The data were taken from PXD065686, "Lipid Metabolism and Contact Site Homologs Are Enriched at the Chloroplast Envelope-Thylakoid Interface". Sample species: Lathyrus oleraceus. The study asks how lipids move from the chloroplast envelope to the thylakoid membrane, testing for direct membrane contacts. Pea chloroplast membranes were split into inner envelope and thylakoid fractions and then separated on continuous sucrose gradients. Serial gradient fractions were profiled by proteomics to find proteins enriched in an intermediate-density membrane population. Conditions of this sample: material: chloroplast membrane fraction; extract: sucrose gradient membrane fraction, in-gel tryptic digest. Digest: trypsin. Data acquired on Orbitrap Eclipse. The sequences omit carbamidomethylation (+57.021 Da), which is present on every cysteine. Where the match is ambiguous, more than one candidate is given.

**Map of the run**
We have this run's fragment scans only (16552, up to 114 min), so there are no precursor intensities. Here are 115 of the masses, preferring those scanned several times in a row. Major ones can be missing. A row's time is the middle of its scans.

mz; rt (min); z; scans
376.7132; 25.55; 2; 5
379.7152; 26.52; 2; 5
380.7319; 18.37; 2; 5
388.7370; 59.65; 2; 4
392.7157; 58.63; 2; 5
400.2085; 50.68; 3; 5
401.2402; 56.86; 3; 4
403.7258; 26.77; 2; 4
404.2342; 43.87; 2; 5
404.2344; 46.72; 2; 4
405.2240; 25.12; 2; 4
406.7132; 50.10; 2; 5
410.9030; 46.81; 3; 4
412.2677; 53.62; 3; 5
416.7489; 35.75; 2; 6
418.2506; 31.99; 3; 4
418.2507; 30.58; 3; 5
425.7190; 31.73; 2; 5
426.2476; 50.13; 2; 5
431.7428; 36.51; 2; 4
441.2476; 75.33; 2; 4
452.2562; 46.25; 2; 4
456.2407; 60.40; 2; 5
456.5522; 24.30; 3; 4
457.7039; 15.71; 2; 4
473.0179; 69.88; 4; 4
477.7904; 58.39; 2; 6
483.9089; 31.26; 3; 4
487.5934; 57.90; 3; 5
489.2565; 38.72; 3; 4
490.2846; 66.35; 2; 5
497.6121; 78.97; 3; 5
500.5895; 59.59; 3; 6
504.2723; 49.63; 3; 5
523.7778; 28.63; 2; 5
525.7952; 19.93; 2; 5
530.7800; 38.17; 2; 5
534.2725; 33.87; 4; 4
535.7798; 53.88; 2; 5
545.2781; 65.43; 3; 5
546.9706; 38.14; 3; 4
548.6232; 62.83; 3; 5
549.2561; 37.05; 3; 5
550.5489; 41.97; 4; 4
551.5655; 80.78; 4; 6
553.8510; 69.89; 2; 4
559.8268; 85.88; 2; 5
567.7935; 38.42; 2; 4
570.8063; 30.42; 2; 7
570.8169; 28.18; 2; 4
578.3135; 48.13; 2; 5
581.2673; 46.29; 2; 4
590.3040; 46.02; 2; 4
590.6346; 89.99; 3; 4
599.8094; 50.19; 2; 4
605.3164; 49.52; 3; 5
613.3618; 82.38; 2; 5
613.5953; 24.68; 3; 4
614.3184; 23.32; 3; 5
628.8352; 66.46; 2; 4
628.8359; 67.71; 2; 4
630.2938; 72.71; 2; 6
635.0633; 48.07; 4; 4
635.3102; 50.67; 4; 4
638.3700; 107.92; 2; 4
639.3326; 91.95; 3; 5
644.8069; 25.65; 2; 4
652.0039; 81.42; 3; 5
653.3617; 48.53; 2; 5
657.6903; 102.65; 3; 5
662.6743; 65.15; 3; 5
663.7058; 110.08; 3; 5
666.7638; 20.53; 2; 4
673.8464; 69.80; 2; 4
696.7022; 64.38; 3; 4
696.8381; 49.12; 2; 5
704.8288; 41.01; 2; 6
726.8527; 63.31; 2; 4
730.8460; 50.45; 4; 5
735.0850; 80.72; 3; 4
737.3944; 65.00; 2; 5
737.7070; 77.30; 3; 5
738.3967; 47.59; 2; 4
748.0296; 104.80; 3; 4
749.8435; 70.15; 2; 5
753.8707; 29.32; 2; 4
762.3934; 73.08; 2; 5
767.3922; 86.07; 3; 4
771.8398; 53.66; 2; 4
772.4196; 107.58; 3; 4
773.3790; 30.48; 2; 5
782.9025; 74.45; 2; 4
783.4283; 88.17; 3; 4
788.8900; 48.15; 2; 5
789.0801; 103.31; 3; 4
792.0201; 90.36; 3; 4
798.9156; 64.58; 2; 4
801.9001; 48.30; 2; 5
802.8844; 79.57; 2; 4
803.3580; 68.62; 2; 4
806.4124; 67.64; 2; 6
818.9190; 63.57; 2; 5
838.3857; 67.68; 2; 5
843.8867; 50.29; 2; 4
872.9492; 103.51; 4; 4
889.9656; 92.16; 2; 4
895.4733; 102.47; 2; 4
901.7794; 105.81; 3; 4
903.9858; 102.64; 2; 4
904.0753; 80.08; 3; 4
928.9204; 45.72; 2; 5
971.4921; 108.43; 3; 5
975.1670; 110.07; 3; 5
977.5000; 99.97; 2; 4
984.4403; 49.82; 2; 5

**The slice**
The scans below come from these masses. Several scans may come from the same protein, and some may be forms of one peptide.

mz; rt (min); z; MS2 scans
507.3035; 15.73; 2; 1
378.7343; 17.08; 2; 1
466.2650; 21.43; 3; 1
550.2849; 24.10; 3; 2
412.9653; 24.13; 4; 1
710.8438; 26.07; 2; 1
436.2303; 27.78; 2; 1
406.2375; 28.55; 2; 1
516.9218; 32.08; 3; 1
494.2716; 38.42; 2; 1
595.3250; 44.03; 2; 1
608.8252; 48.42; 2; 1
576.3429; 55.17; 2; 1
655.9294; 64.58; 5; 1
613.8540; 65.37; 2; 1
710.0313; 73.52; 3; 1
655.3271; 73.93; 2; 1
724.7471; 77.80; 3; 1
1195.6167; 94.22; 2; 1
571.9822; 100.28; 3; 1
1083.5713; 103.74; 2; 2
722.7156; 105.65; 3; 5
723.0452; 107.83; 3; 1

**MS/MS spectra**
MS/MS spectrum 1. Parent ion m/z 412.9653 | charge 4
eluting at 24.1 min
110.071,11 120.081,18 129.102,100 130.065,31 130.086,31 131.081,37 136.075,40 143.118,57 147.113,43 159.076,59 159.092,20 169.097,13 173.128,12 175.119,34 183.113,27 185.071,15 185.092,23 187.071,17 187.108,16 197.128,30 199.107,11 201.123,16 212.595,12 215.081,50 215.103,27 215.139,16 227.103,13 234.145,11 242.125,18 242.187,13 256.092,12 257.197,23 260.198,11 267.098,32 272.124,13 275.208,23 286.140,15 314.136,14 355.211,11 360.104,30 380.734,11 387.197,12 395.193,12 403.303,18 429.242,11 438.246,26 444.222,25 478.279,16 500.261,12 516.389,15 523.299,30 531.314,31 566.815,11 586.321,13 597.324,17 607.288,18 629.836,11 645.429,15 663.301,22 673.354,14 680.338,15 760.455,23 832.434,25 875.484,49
Proposed sequence: VDASSGSGLDDELKKK
Assignment confidence: 0.99
Source protein: Acetyl-coenzyme A carboxylase carboxyl transferase subunit alpha, chloroplastic (ACCA, Q41008)
Annotation:
129.102: y1-18
875.484: y7
147.113: y1
130.086: y1-17
523.299: y9^2
360.104: int DDE
215.103: b2
438.246: y7^2
257.197: y2-18
275.208: y2
760.455: y6
403.303: y3
187.108: a2
516.389: y4
286.140: b3
645.429: y5
673.354: y13-18^2
586.321: y11-18^2
566.815: y10^2
629.836: y12-18^2
429.242: y7-18^2
380.734: y6^2

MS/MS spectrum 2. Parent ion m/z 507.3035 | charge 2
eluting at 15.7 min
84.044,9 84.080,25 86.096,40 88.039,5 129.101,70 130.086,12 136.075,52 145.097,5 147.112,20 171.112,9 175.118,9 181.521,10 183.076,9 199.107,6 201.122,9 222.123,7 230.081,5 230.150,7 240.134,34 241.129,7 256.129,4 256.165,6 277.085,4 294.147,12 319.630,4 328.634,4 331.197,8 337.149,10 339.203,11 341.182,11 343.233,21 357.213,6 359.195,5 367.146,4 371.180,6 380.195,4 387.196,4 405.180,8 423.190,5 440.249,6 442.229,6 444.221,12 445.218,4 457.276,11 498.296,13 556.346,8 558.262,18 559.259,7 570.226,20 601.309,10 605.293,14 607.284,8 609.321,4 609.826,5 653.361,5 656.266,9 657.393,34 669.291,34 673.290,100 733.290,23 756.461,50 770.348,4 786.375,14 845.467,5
Proposed sequence: EKVTVNPVK
Assignment confidence: 0.99
Source protein: C-terminal processing peptidase (KIW84_063777, A0A9D4WAY5)
Annotation:
129.101: y1-18
756.461: y7
657.393: y6
240.134: b2-18
84.080: immonium K-17
343.233: y3
147.112: y1
498.296: p-18^2
130.086: y1-17
457.276: y4
339.203: b3-18
84.044: immonium E-18
556.346: y5
230.150: a2
357.213: b3
440.249: b4-18
653.361: b6-18

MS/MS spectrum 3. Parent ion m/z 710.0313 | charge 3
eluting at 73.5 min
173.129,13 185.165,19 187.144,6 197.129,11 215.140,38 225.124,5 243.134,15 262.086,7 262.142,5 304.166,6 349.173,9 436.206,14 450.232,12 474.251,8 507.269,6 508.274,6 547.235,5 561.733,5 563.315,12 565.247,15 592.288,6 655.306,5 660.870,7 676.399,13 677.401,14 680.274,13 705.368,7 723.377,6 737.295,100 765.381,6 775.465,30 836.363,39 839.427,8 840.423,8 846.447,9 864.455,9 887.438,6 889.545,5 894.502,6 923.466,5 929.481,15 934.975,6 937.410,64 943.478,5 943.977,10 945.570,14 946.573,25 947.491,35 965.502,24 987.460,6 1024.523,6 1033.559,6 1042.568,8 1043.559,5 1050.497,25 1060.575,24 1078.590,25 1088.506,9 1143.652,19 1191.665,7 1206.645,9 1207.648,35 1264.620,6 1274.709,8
Proposed sequence: ELLGAGHSVTILTVGDESSDK
Assignment confidence: 0.99
Source protein: Chloroplast stem-loop binding protein of 41 kDa a (KIW84_061687, A0A9D4W580)
Annotation:
737.295: y7
937.410: y9
836.363: y8
215.140: a2
947.491: b10-18
1078.590: b11
1050.497: y10
965.502: b10
1060.575: b11-18
565.247: y5
243.134: b2
436.206: y4
680.274: y6
943.977: y19^2 isotope
846.447: b9-18
864.455: b9
349.173: y3
1274.709: b13-18
474.251: b10-18^2
1191.665: b12
1264.620: y12
765.381: b8
934.975: y19-17^2
225.124: b2-18
547.235: y5-18
262.142: y2
943.478: y19^2

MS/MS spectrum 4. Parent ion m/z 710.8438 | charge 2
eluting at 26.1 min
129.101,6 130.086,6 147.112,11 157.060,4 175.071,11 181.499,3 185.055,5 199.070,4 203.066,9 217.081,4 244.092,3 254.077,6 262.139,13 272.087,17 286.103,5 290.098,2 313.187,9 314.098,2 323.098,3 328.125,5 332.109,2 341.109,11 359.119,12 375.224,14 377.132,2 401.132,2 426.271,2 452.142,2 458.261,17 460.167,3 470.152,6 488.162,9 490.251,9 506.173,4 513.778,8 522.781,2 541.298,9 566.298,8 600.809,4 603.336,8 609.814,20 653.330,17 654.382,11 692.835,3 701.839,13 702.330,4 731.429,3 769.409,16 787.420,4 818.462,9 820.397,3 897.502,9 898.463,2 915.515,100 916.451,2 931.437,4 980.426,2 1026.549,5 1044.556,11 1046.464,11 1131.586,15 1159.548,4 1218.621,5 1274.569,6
Proposed sequence: DSSSEPSKLDLDK
Assignment confidence: 0.99
Source protein: Acetyl-coenzyme A carboxylase carboxyl transferase subunit alpha, chloroplastic (ACCA, Q41008)
Annotation:
915.515: y8
609.814: y11^2
458.261: y8^2
272.087: b3-18
653.330: y12^2
1131.586: y10
375.224: y3
262.139: y2
701.839: p-18^2
359.119: b4-18
147.112: y1
1046.464: b10
175.071: a2
654.382: int PSKLDL
1044.556: y9
541.298: int PSKLD
818.462: y7
203.066: b2
897.502: y8-18
313.187: int PSK
490.251: y4
488.162: b5-18
566.298: y10^2
603.336: y5
513.778: y9-18^2
129.101: y1-18
130.086: y1-17
1274.569: b12
1026.549: y9-18
1218.621: y11
185.055: b2-18
1159.548: b11
217.081: int SE
600.809: y11-18^2
702.330: p-17^2
506.173: b5
199.070: int SE-18
931.437: b9
731.429: y6
426.271: int PSKL
377.132: b4
290.098: b3
522.781: y9^2

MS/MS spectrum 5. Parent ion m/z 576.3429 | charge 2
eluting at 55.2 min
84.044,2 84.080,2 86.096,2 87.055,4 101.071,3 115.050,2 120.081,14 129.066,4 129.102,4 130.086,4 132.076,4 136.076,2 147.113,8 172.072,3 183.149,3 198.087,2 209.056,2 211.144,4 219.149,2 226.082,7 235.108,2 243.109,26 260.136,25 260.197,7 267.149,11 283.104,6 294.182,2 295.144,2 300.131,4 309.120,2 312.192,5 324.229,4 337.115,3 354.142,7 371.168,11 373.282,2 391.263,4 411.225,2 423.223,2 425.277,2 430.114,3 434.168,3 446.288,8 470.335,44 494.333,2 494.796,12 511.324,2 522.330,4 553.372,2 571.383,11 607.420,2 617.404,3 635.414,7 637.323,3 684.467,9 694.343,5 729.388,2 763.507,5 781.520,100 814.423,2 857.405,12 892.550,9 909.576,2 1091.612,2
Proposed sequence: AGNQPLTPLLK
Assignment confidence: 0.99
Source protein: Acetyl-coenzyme A carboxylase carboxyl transferase subunit alpha, chloroplastic (ACCA, Q41008)
Annotation:
781.520: y7
470.335: y4
243.109: b3
571.383: y5
371.168: b4
684.467: y6
892.550: y8-17
446.288: y8-18^2
147.113: y1
354.142: b4-17
635.414: int PLTPLL
260.197: y2
226.082: b3-17
312.192: int PLT
763.507: y7-18
87.055: immonium N
324.229: int PLL
522.330: int PLTPL
211.144: int PL
129.066: b2
391.263: y7^2
300.131: int GNQ
130.086: y1-17
129.102: y1-18
101.071: a2
183.149: int PL-28
172.072: int GN
294.182: int PLT-18
86.096: immonium L/I
425.277: int LTPL
84.080: immonium K-17
909.576: y8
84.044: immonium Q-17
553.372: y5-18
373.282: y3
Probable second peptide in the scan: FFYGPETYK, 2+, precursor 576.27. Ions: b2 295.144, y3 411.225, y5 637.323, y6 694.343, y7 857.405

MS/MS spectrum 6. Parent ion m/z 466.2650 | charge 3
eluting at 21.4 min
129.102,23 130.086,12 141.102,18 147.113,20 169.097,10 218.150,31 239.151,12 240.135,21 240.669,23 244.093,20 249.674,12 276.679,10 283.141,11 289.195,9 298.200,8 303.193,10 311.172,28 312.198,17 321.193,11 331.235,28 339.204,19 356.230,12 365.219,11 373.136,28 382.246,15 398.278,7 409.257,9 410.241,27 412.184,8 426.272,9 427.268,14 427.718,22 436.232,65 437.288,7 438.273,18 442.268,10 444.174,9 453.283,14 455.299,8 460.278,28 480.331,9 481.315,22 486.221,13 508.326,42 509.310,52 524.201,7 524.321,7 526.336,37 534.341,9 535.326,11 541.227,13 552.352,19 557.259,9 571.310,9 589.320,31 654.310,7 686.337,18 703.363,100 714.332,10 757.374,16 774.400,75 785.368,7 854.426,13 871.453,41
Proposed sequence: QKVVAPANEELAK
Assignment confidence: 0.99
Source protein: Chlorophyll a-b binding protein, chloroplastic (KIW84_013191, A0A9D5GXR9)
Annotation:
703.363: y6
774.400: y7
436.232: y8^2
509.310: b5-17
508.326: b5-18
871.453: y8
526.336: b5
589.320: y5
218.150: y2
373.136: int NEE
460.278: y4
331.235: y3
129.102: y1-18
427.718: y8-17^2
240.135: b2-17
244.093: int NE
147.113: y1
339.204: b3-17
438.273: b4-17
141.102: int AP-28
686.337: y6-17
312.198: b6^2
757.374: y7-17
541.227: int PANEE
854.426: y8-17
486.221: int NEEL
130.086: y1-17
356.230: b3
239.151: b2-18
283.141: int PAN
169.097: int AP
442.268: y4-18
303.193: b6-18^2
571.310: y5-18
444.174: int ANEE
412.184: int PANE
455.299: b4
654.310: int PANEEL
398.278: int KVVA
437.288: b4-18

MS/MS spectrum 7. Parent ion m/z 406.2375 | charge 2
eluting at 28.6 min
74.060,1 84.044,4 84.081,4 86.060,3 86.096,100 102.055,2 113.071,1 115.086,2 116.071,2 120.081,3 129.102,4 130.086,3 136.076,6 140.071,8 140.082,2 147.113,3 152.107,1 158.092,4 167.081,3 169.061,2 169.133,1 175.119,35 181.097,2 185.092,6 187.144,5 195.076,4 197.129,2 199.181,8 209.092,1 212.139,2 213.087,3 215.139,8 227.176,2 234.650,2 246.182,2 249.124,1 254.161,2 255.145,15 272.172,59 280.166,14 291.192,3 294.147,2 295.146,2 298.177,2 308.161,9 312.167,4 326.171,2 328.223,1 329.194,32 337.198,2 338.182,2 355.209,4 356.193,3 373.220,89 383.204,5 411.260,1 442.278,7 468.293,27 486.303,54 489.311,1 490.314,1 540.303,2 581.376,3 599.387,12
Proposed sequence: no peptide assigned

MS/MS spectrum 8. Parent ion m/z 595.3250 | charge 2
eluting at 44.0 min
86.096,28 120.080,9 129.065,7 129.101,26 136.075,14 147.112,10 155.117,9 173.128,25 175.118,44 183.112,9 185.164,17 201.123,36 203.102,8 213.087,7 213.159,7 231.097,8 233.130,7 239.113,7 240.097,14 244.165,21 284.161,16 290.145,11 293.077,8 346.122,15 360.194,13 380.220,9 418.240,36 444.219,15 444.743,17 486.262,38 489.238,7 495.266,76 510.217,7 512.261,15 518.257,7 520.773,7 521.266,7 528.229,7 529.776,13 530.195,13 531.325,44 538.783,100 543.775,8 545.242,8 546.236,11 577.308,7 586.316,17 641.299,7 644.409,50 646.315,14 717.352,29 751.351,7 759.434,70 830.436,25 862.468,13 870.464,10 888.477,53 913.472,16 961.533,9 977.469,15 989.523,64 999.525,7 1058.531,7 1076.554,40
Proposed sequence: LSTEDLIKDR
Assignment confidence: 0.99
Source protein: Acetyl-coenzyme A carboxylase carboxyl transferase subunit alpha, chloroplastic (ACCA, Q41008)
Annotation:
538.783: y9^2
495.266: y8^2
759.434: y6
989.523: y8
888.477: y7
644.409: y5
175.118: y1
531.325: y4
1076.554: y9
486.262: y8-18^2
201.123: b2
418.240: y3
86.096: immonium L/I
173.128: a2
586.316: p-18^2
444.743: y7^2
284.161: b3-18
346.122: int TED
529.776: y9-18^2
546.236: b5
290.145: y2
870.464: y7-18
183.112: b2-18
380.220: y6^2
203.102: int TE-28
231.097: int TE
528.229: b5-18
213.087: int TE-18

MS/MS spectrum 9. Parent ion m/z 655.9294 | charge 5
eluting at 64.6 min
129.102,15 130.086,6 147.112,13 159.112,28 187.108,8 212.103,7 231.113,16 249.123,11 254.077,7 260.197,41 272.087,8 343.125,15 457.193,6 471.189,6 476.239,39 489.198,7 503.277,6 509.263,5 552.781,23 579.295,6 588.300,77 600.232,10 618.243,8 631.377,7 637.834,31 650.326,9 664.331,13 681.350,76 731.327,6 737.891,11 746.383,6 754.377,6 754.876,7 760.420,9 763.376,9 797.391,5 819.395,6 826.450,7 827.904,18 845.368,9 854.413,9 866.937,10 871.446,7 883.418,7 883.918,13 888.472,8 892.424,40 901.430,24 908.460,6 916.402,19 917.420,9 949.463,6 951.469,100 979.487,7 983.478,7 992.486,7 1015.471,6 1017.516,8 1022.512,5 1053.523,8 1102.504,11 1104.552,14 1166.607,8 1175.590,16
Proposed sequence: unknown

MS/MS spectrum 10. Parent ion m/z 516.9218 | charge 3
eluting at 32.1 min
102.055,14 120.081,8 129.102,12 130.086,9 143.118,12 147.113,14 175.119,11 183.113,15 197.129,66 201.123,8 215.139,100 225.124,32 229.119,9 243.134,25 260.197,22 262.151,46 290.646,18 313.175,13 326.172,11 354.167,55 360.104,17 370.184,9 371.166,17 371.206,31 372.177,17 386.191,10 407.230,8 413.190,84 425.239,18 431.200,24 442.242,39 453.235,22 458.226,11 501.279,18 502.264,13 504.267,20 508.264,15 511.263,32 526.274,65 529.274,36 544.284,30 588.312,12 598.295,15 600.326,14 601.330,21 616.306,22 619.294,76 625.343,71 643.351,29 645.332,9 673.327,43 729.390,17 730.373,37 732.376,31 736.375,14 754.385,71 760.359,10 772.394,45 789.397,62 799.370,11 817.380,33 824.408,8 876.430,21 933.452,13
Proposed sequence: RVDASSGSGLDDELK
Assignment confidence: 0.99
Source protein: Acetyl-coenzyme A carboxylase carboxyl transferase subunit alpha, chloroplastic (ACCA, Q41008)
Annotation:
619.294: y5
789.397: y7
673.327: b7
442.242: b4
529.274: b5
817.380: b9
511.263: b5-18
732.376: y6
371.206: b3
260.197: y2
616.306: b6
876.430: y8
504.267: y4
501.279: a5
360.104: int DDE
598.295: b6-18
102.055: immonium E
147.113: y1
933.452: y9
588.312: a6
129.102: y1-18
799.370: b9-18
458.226: y9-18^2
760.359: b8
130.086: y1-17
645.332: a7
120.081: b2-17^2

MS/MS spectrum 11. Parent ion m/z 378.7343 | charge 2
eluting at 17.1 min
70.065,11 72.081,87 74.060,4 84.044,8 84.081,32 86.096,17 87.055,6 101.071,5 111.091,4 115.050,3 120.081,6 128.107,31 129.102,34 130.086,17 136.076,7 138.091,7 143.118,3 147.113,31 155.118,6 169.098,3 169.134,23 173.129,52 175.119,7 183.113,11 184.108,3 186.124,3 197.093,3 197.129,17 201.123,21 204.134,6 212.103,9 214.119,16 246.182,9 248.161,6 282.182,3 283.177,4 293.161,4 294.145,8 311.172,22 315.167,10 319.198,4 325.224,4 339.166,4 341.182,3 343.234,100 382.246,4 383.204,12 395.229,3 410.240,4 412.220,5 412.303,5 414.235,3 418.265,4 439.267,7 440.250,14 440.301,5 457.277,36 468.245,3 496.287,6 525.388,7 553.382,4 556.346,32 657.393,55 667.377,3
Relative to scan 2, this peptide measures about 257.14 Da lighter. Shared peaks include that scan's y1, y3, y4, y5 and y6.
Proposed sequence: VTVNPVK
Assignment confidence: 0.99
Source protein: C-terminal processing peptidase (KIW84_063777, A0A9D4WAY5)
Annotation:
343.234: y3
72.081: immonium V
657.393: y6
173.129: a2
457.277: y4
129.102: y1-18
556.346: y5
84.081: immonium K-17
147.113: y1
169.134: int PV-28
311.172: int VNP
201.123: b2
130.086: y1-17
197.129: int PV
214.119: int VN
440.250: y4-17
70.065: immonium P
183.113: b2-18
315.167: int TVN
246.182: y2
212.103: int NP
439.267: y4-18
87.055: immonium N
412.220: int TVNP
325.224: y3-18
74.060: immonium T
410.240: int VNPV
186.124: int VN-28
414.235: b4
282.182: b3-18
184.108: int NP-28

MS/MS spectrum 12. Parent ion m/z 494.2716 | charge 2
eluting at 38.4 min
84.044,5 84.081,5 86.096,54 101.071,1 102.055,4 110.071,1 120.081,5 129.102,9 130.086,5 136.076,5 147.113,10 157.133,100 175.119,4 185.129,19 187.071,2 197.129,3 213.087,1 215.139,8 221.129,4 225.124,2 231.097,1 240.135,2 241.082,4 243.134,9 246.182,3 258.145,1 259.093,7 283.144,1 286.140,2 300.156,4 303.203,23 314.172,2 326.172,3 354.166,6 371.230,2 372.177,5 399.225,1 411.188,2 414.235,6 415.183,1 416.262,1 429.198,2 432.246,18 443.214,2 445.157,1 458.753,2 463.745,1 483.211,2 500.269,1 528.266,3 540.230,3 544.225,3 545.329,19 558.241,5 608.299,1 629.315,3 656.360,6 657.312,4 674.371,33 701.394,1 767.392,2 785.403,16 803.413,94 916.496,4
Proposed sequence: ALEEIEGVK
Assignment confidence: 0.99
Source protein: HMA domain-containing protein (KIW84_012045, A0A9D5BGP6)
Annotation:
157.133: a2
803.413: y7
86.096: immonium L/I
674.371: y6
303.203: y3
545.329: y5
185.129: b2
432.246: y4
785.403: y7-18
147.113: y1
129.102: y1-18
243.134: int LE
215.139: int LE-28
259.093: int EE
414.235: y4-18
656.360: y6-18
354.166: int LEE-18
84.044: immonium E-18
130.086: y1-17
84.081: immonium K-17
372.177: int LEE
300.156: int IEG
102.055: immonium E
916.496: y8
241.082: int EE-18
246.182: y2
314.172: b3
187.071: int EG
429.198: int EIEG
458.753: y8^2
443.214: b4
225.124: int LE-18
286.140: int EGV
399.225: int IEGV
231.097: int EE-28

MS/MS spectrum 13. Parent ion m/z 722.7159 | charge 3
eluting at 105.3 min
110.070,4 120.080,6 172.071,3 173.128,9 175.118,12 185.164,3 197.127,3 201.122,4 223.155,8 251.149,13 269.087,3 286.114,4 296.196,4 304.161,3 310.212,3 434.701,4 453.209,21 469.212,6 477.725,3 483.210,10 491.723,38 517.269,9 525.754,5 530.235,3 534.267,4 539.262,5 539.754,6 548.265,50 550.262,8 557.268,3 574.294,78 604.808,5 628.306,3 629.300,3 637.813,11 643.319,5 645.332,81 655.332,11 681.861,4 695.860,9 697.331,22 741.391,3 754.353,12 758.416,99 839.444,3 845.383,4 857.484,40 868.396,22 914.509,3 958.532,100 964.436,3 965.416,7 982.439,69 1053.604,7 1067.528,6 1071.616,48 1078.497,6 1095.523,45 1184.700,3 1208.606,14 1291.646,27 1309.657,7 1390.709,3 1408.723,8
Proposed sequence: HLSDPFGNNLLTVIAGNVER
Assignment confidence: 0.99
Source protein: Chlorophyll a-b binding protein, chloroplastic (KIW84_013191, A0A9D5GXR9)
Annotation:
958.532: y9
758.416: y7
645.332: y6
574.294: y5
982.439: b9
548.265: b10^2
1071.616: y10
1095.523: b10
857.484: y8
491.723: b9^2
1291.646: b12-18
697.331: b6
868.396: b8
453.209: b4
1208.606: b11
251.149: b2
754.353: b7
175.118: y1
655.332: b12^2
483.210: b9-17^2
695.860: b13-18^2
173.128: int LS-28
517.269: y4
1408.723: b13
550.262: b5
223.155: a2
965.416: b9-17
1053.604: y10-18
1309.657: b12
120.080: immonium F
1067.528: a10
539.754: b10-17^2
1078.497: b10-17
539.262: b10-18^2
643.319: int PFGNNL
604.808: b11^2
201.122: int LS
286.114: int GNN
110.070: immonium H
434.701: b8^2
530.235: int PFGNN
1390.709: b13-18
628.306: y6-17
1184.700: y11
304.161: y2
172.071: int GN
557.268: y5-17
741.391: y7-17
964.436: b9-18

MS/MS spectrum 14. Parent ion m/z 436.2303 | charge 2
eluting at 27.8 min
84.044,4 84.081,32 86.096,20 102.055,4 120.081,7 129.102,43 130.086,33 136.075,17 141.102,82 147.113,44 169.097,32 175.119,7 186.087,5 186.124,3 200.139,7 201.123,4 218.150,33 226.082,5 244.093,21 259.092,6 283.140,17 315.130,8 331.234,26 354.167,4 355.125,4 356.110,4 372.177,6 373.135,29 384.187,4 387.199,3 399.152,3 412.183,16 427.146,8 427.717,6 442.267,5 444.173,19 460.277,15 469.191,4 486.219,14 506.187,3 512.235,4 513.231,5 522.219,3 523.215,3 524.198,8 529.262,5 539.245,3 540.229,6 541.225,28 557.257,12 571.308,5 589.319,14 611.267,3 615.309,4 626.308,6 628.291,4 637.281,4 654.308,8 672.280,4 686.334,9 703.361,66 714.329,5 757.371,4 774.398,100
Against scan 6, the neutral mass is about 525.33 Da lighter. Shared peaks include scan 6's y1, y2, y3, y4, y5, y6 and y7.
Proposed sequence: PANEELAK
Assignment confidence: 0.99
Source protein: Chlorophyll a-b binding protein, chloroplastic (KIW84_013191, A0A9D5GXR9)
Annotation:
774.398: y7
141.102: a2
703.361: y6
147.113: y1
129.102: y1-18
130.086: y1-17
218.150: y2
84.081: immonium K-17
169.097: b2
373.135: int NEE
541.225: b5
331.234: y3
244.093: int NE
86.096: immonium L/I
444.173: int ANEE
283.140: b3
412.183: b4
460.277: y4
486.219: int NEEL
589.319: y5
686.334: y6-17
524.198: b5-17
654.308: b6
315.130: int ANE
200.139: y2-18
427.717: p-17^2
259.092: int EE
372.177: int EEL
186.087: int AN
442.267: y4-18
513.231: a5
226.082: int NE-18
571.308: y5-18
757.371: y7-17
84.044: immonium E-18
355.125: int NEE-18
102.055: immonium E
384.187: a4
637.281: b6-17
354.167: int EEL-18
201.123: y2-17
523.215: b5-18

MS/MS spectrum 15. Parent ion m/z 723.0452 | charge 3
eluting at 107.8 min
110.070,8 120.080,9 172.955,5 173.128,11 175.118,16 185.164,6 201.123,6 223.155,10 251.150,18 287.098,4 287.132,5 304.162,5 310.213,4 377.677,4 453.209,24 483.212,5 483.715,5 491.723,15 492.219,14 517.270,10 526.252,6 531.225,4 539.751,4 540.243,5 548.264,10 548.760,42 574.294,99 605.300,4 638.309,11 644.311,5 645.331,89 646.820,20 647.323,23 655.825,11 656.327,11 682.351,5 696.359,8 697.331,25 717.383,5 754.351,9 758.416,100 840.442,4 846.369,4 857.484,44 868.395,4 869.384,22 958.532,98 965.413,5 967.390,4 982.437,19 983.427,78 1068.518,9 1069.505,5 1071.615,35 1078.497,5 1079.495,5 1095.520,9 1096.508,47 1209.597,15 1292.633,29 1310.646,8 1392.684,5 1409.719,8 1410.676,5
Against scan 13, this peptide measures about 0.99 Da heavier. Recurring here: that scan's y2, y4, y5, y6, y7, y8, y9 and y10. Moved by the same mass, divided by the ion's charge: scan 13's b8 to 869.384, b9 to 983.427, b9^2 to 492.219, b10 to 1096.508, b10^2 to 548.760.
Proposed sequence: HLSDPFGN[Deamidated]NLLTVIAGNVER
Assignment confidence: 0.75
Close rivals: HLSDPFGNN[Deamidated]LLTVIAGNVER [0.20]
Source protein: Chlorophyll a-b binding protein, chloroplastic (KIW84_013191, A0A9D5GXR9)
Annotation, assuming the first:
758.416: y7
574.294: y5
958.532: y9
645.331: y6
983.427: b9
1096.508: b10
857.484: y8
548.760: b10^2
1071.615: y10
1292.633: b12-18
697.331: b6
453.209: b4
647.323: b12-18^2 isotope
869.384: b8
646.820: b12-18^2
251.150: b2
175.118: y1
1209.597: b11
492.219: b9^2
656.327: b12^2 isotope
655.825: b12^2
173.128: int LS-28
517.270: y4
223.155: a2
120.080: immonium F
754.351: b7
1068.518: a10
1409.719: b13
696.359: b13-18^2
110.070: immonium H
1310.646: b12
201.123: int LS
1079.495: b10-17
1392.684: b13-17
483.715: b9-18^2 isotope
1078.497: b10-18
287.132: y2-17
483.212: b9-18^2
965.413: b9-18
304.162: y2
540.243: b10-17^2
605.300: b11^2
287.098: int GN[Deamidated]N
377.677: b7^2
539.751: b10-18^2

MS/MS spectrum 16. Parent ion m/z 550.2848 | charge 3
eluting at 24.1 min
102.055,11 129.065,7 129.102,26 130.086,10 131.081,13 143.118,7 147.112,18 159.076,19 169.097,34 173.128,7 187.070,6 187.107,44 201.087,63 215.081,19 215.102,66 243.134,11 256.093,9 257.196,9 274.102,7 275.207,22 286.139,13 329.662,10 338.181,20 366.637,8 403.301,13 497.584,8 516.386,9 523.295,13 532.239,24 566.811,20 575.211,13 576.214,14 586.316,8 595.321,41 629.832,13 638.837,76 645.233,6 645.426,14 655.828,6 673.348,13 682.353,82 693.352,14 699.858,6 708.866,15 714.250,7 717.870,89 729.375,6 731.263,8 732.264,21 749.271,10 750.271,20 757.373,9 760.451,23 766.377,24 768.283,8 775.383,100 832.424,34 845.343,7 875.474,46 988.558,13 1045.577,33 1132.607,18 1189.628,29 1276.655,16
The same neutral mass as scan 1, in a different charge state and at about the same time. The peaks in common include that scan's y2, y3, y4, y5, y6, y7, y9^2 and y10^2.
Proposed sequence: VDASSGSGLDDELKKK
Assignment confidence: 0.99
Source protein: Acetyl-coenzyme A carboxylase carboxyl transferase subunit alpha, chloroplastic (ACCA, Q41008)
Annotation:
775.383: y15^2
717.870: y14^2
682.353: y13^2
638.837: y12^2
215.102: b2
875.474: y7
187.107: a2
595.321: y11^2
1045.577: y9
1189.628: y11
129.102: y1-18
766.377: y15-18^2
760.451: y6
275.207: y2
566.811: y10^2
159.076: int AS
147.112: y1
1132.607: y10
1276.655: y12
708.866: y14-18^2
645.426: y5
403.301: y3
629.832: y12-18^2
988.558: y8
131.081: int AS-28
286.139: b3
523.295: y9^2
673.348: y13-18^2
243.134: int EL
102.055: immonium E
130.086: y1-17
516.386: y4
256.093: int DAS-18
257.196: y2-18
586.316: y11-18^2
274.102: int DAS
187.070: int DA

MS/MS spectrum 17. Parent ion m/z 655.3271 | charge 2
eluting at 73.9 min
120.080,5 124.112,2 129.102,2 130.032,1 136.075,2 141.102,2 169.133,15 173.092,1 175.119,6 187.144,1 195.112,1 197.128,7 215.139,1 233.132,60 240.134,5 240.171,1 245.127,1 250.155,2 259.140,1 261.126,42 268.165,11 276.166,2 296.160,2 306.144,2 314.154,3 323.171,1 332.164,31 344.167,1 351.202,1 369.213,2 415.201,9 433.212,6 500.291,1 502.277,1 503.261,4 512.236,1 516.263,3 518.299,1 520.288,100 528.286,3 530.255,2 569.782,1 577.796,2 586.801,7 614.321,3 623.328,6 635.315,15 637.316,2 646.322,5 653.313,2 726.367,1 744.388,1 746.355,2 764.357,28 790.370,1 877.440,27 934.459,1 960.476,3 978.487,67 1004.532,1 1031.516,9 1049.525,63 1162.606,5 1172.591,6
Proposed sequence: M[Oxidation]LATLEDPFTR
Assignment confidence: 0.99
Source protein: C-terminal processing peptidase (KIW84_063777, A0A9D4WAY5)
Annotation:
520.288: y4
978.487: y8
1049.525: y9
233.132: a2
261.126: b2
332.164: b3
764.357: y6
877.440: y7
635.315: y5
268.165: b3-64
1031.516: y9-18
415.201: b4-18
197.128: b2-64
623.328: p-64^2
433.212: b4
175.119: y1
1162.606: y10
120.080: immonium F
646.322: p-18^2
503.261: y4-17
516.263: y9-18^2
960.476: y8-18
528.286: b5-18
314.154: b3-18
369.213: b4-64
276.166: y2
259.140: y2-17
173.092: int AT
187.144: int TL-28
726.367: b7-64
790.370: b7
215.139: int TL
245.127: int PF
502.277: y4-18

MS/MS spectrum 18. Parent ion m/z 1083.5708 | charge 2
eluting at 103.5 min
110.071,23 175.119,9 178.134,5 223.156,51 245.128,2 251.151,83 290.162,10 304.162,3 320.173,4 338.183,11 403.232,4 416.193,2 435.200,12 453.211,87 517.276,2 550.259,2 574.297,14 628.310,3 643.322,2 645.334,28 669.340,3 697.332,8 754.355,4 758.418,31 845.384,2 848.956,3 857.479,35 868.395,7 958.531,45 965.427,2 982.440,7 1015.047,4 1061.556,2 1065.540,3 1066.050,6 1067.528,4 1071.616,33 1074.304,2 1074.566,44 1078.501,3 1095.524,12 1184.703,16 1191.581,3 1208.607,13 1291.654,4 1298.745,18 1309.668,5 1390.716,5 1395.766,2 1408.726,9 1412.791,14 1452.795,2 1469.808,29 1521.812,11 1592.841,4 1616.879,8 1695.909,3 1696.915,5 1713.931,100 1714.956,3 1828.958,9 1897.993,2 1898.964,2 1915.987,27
Same neutral mass as scan 13, at another charge, but 2 min earlier. Recurring here: scan 13's y4, y5, y6, y7, y8, y9, y10 and y11.
Proposed sequence: HLSDPFGNNLLTVIAGNVER
Assignment confidence: 0.99
Source protein: Chlorophyll a-b binding protein, chloroplastic (KIW84_013191, A0A9D5GXR9)
Annotation:
1713.931: y16
453.211: b4
251.151: b2
223.156: a2
958.531: y9
1074.566: p-18^2
857.479: y8
1071.616: y10
758.418: y7
1469.808: y14
645.334: y6
1915.987: y18
110.071: immonium H
1298.745: y12
1184.703: y11
574.297: y5
1412.791: y13
1208.607: b11
435.200: b4-18
1095.524: b10
338.183: b3
1521.812: b14
1408.726: b13
1828.958: y17
175.119: y1
1616.879: y15
697.332: b6
982.440: b9
868.395: b8
1696.915: y16-17
1390.716: b13-18
1309.668: b12
754.355: b7
1592.841: b15
320.173: b3-18
1067.528: a10
403.232: y3
1291.654: b12-18
1015.047: y19^2
304.162: y2
1191.581: b11-17
1078.501: b10-17
669.340: a6
628.310: y6-17
1695.909: y16-18
848.956: y16-17^2
517.276: y4
416.193: int PFGN
245.128: int PF
1395.766: y13-17
643.322: int PFGNNL
1897.993: y18-18
550.259: b5
1898.964: y18-17
1452.795: y14-17

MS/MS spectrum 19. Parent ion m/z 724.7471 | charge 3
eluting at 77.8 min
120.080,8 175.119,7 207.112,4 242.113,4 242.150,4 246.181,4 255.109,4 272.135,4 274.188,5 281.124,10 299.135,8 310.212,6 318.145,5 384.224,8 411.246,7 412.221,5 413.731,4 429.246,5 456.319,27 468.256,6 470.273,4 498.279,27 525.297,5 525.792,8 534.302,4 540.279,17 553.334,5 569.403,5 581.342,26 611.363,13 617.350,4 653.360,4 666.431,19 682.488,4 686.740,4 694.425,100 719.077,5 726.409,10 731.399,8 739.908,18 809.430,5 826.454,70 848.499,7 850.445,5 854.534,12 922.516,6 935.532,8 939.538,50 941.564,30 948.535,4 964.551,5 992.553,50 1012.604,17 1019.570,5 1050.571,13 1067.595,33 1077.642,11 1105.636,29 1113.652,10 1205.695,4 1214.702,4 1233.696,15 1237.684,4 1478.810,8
Proposed sequence: DRPVLIPGSGLQLTNISHVR
Assignment confidence: 0.99
Source protein: Chloroplast stem-loop binding protein of 41 kDa a (KIW84_061687, A0A9D4W580)
Annotation:
694.425: b6
826.454: y7
939.538: y8
992.553: b10
1067.595: y9
1105.636: b11
498.279: y4
581.342: b5
666.431: a6
739.908: y14^2
540.279: int PGSGLQ
1233.696: b12
1050.571: y9-17
611.363: y5
1077.642: a11
299.135: int PGSG
935.532: b9
525.792: y9-17^2
1478.810: y14
731.399: y14-17^2
175.119: y1
848.499: b8
411.246: y3
468.256: b4
922.516: y8-17
310.212: int PVL
525.297: y9-18^2
274.188: y2
719.077: p-17^3
809.430: y7-17
412.221: int PGSGL
272.135: b2
255.109: b2-17
617.350: b12^2
470.273: y8^2
413.731: y7^2
242.150: int LQ
242.113: int PGS
1205.695: a12
534.302: y9^2

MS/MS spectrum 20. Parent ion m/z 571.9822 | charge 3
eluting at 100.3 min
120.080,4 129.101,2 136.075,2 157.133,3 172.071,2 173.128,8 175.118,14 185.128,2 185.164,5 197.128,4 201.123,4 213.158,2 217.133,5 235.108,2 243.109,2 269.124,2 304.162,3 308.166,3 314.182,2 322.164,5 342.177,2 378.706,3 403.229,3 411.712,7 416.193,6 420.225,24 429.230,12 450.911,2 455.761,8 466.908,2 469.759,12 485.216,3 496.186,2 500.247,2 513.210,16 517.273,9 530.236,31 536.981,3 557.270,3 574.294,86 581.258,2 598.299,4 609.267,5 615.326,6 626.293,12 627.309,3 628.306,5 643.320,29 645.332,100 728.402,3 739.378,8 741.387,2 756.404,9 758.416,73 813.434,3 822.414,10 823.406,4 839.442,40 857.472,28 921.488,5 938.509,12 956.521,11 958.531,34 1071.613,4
Compared with scan 13, this peptide measures about 452.20 Da lighter. The peaks in common include scan 13's y1, y2, y4, y5, y6, y7, y9 and y10. Moved by the same mass: scan 13's b8 to 416.193 (b4 here), b9 to 530.236 (b5 here), b10 to 643.320 (b6 here), b11 to 756.404 (b7 here), b13 to 956.521 (b9 here).
Proposed sequence: PFGNNLLTVIAGNVER
Assignment confidence: 0.99
Source protein: Chlorophyll a-b binding protein, chloroplastic (KIW84_013191, A0A9D5GXR9)
Annotation:
645.332: y6
574.294: y5
758.416: y7
839.442: b8-18
958.531: y9
530.236: b5
643.320: b6
857.472: p^2
513.210: b5-17
175.118: y1
626.293: b6-17
938.509: b9-18
956.521: b9
756.404: b7
517.273: y4
739.378: b7-17
173.128: int TV-28
416.193: b4
615.326: a6
217.133: a2
185.164: int VI-28
628.306: y6-17
120.080: immonium F
1071.613: y10
201.123: int TV
403.229: y3
304.162: y2
557.270: y5-17
157.133: int IA-28
185.128: int IA
342.177: int NNL
741.387: y7-17
243.109: int AGN
500.247: y4-17
172.071: int GN
213.158: int VI

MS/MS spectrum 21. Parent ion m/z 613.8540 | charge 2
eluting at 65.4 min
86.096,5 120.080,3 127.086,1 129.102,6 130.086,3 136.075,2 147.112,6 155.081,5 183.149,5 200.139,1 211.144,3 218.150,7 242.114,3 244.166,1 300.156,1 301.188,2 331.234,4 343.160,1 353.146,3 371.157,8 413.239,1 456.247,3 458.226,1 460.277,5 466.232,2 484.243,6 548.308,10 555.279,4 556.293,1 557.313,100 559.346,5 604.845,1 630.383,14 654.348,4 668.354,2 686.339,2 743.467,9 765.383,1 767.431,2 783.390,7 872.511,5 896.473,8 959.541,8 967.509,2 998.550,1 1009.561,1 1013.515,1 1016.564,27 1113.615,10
Proposed sequence: IPGSEIAVEIAK
Assignment confidence: 0.99
Source protein: Acetyl-coenzyme A carboxylase carboxyl transferase subunit alpha, chloroplastic (ACCA, Q41008)
Annotation:
557.313: y11^2
1016.564: y10
630.383: y6
548.308: y11-18^2
1113.615: y11
743.467: y7
959.541: y9
371.157: int PGSE
896.473: b9
218.150: y2
129.102: y1-18
147.112: y1
484.243: b5
86.096: immonium L/I
183.149: a2
559.346: y5
872.511: y8
155.081: int PG
460.277: y4
555.279: int PGSEIA
331.234: y3
242.114: int PGS
130.086: y1-17
211.144: b2
456.247: a5
466.232: b5-18
767.431: b8
127.086: int PG-28
413.239: int EIAV
604.845: p-18^2
200.139: y2-18
998.550: y10-18
300.156: int AVE
1009.561: b10

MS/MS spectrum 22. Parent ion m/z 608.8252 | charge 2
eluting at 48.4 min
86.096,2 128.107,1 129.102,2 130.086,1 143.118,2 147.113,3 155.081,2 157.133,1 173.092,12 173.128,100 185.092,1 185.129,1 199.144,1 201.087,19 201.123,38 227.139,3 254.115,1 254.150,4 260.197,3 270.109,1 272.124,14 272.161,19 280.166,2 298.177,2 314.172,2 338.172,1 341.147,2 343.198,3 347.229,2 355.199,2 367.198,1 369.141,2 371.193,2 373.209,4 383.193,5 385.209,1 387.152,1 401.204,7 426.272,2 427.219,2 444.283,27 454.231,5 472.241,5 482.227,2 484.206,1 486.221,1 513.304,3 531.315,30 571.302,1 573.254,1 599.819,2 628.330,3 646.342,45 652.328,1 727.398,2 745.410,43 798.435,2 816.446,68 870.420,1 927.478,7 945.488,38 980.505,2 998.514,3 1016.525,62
Proposed sequence: SLAEAVDSPSLK
Assignment confidence: 0.99
Source protein: Acetyl-coenzyme A carboxylase carboxyl transferase subunit alpha, chloroplastic (ACCA, Q41008)
Annotation:
173.128: a2
816.446: y8
1016.525: y10
646.342: y6
745.410: y7
201.123: b2
945.488: y9
531.315: y5
444.283: y4
272.161: b3
201.087: int AE
272.124: int AEA
173.092: int AE-28
927.478: y9-18
401.204: b4
454.231: b5-18
472.241: b5
383.193: b4-18
254.150: b3-18
373.209: y7^2
628.330: y6-18
513.304: y5-18
260.197: y2
998.514: y10-18
147.113: y1
347.229: y3
86.096: immonium L/I
426.272: y4-18
798.435: y8-18
298.177: int PSL
129.102: y1-18
727.398: y7-18
280.166: int PSL-18
599.819: p-18^2
314.172: int LAE
371.193: int AEAV
387.152: int DSPS
130.086: y1-17
185.129: int LA
385.209: int LAEA
157.133: int LA-28
254.115: int AEA-18
870.420: b9
185.092: int SP

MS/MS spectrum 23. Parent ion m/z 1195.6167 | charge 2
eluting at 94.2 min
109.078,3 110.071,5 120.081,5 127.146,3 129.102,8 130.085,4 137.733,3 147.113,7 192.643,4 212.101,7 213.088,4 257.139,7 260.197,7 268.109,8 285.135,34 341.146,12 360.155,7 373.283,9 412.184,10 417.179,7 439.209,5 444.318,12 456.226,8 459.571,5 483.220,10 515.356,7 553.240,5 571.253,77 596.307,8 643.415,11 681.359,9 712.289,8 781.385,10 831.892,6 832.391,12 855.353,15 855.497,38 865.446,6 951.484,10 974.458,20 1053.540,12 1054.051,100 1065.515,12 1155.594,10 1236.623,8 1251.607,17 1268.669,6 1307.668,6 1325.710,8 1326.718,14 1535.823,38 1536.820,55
Proposed sequence: FHPGGPFDPLGLANDPDQAAILK
Assignment confidence: 0.99
Source protein: Chlorophyll a-b binding protein, chloroplastic (KIW84_013191, A0A9D5GXR9)
Annotation:
571.253: int PGGPFD
1536.820: y15 isotope
855.497: y8
1535.823: y15
285.135: b2
341.146: int PDQ
1053.540: y21^2
444.318: y4
1065.515: b10
643.415: y6
483.220: int PDQAA
1155.594: y11
412.184: int PDQA
373.283: y3
456.226: int PGGPF
1325.710: y13
129.102: y1-18
596.307: int PDQAAI
147.113: y1
417.179: int GPFD
212.101: int PGG
257.139: a2
260.197: y2
360.155: int PFD
515.356: y5
1268.669: y12
120.081: immonium F
110.071: immonium H
439.209: b4
130.085: y1-17

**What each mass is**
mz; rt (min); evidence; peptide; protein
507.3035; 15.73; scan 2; EKVTVNPVK; C-terminal processing peptidase (A0A9D4WAY5)
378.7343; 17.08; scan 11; VTVNPVK; C-terminal processing peptidase (A0A9D4WAY5)
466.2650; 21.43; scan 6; QKVVAPANEELAK; Chlorophyll a-b binding protein, chloroplastic (A0A9D5GXR9)
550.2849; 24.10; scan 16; VDASSGSGLDDELKKK; ACCA
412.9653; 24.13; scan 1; VDASSGSGLDDELKKK; ACCA
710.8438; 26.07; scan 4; DSSSEPSKLDLDK; ACCA
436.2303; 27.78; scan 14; PANEELAK; Chlorophyll a-b binding protein, chloroplastic (A0A9D5GXR9)
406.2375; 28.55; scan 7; unknown; -
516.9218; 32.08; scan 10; RVDASSGSGLDDELK; ACCA
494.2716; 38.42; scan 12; ALEEIEGVK; HMA domain-containing protein (A0A9D5BGP6)
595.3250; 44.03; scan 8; LSTEDLIKDR; ACCA
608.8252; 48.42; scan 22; SLAEAVDSPSLK; ACCA
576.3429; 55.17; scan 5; AGNQPLTPLLK; ACCA
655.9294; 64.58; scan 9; unknown; -
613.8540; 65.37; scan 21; IPGSEIAVEIAK; ACCA
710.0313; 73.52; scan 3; ELLGAGHSVTILTVGDESSDK; Chloroplast stem-loop binding protein of 41 kDa a (A0A9D4W580)
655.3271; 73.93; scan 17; M[Oxidation]LATLEDPFTR; C-terminal processing peptidase (A0A9D4WAY5)
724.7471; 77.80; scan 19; DRPVLIPGSGLQLTNISHVR; Chloroplast stem-loop binding protein of 41 kDa a (A0A9D4W580)
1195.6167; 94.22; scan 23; FHPGGPFDPLGLANDPDQAAILK; Chlorophyll a-b binding protein, chloroplastic (A0A9D5GXR9)
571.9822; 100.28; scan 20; PFGNNLLTVIAGNVER; Chlorophyll a-b binding protein, chloroplastic (A0A9D5GXR9)
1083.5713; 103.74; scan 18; HLSDPFGNNLLTVIAGNVER; Chlorophyll a-b binding protein, chloroplastic (A0A9D5GXR9)
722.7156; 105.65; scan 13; HLSDPFGNNLLTVIAGNVER; Chlorophyll a-b binding protein, chloroplastic (A0A9D5GXR9)
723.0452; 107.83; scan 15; HLSDPFGN[Deamidated]NLLTVIAGNVER (site uncertain); Chlorophyll a-b binding protein, chloroplastic (A0A9D5GXR9)

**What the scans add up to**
- Scans 1, 4, 5, 8, 10, 16, 21 and 22: 7 peptides of Acetyl-coenzyme A carboxylase carboxyl transferase subunit alpha, chloroplastic (ACCA, Q41008). These scans cover residues 384-393, 549-560, 570-582, 620-630, 721-737 and 834-845 of its 875 residues.
- Scans 2, 11 and 17: 3 peptides of C-terminal processing peptidase (KIW84_063777, A0A9D4WAY5). These scans cover residues 166-176 and 282-290 of its 500 residues.
- Scans 3 and 19: 2 peptides of Chloroplast stem-loop binding protein of 41 kDa a (KIW84_061687, A0A9D4W580). These scans cover residues 97-117 and 253-272 of its 401 residues.
- Scans 6, 13, 14, 15, 18, 20 and 23: 5 peptides of Chlorophyll a-b binding protein, chloroplastic (KIW84_013191, A0A9D5GXR9). These scans cover residues 57-69, 208-230 and 265-284 of its 288 residues.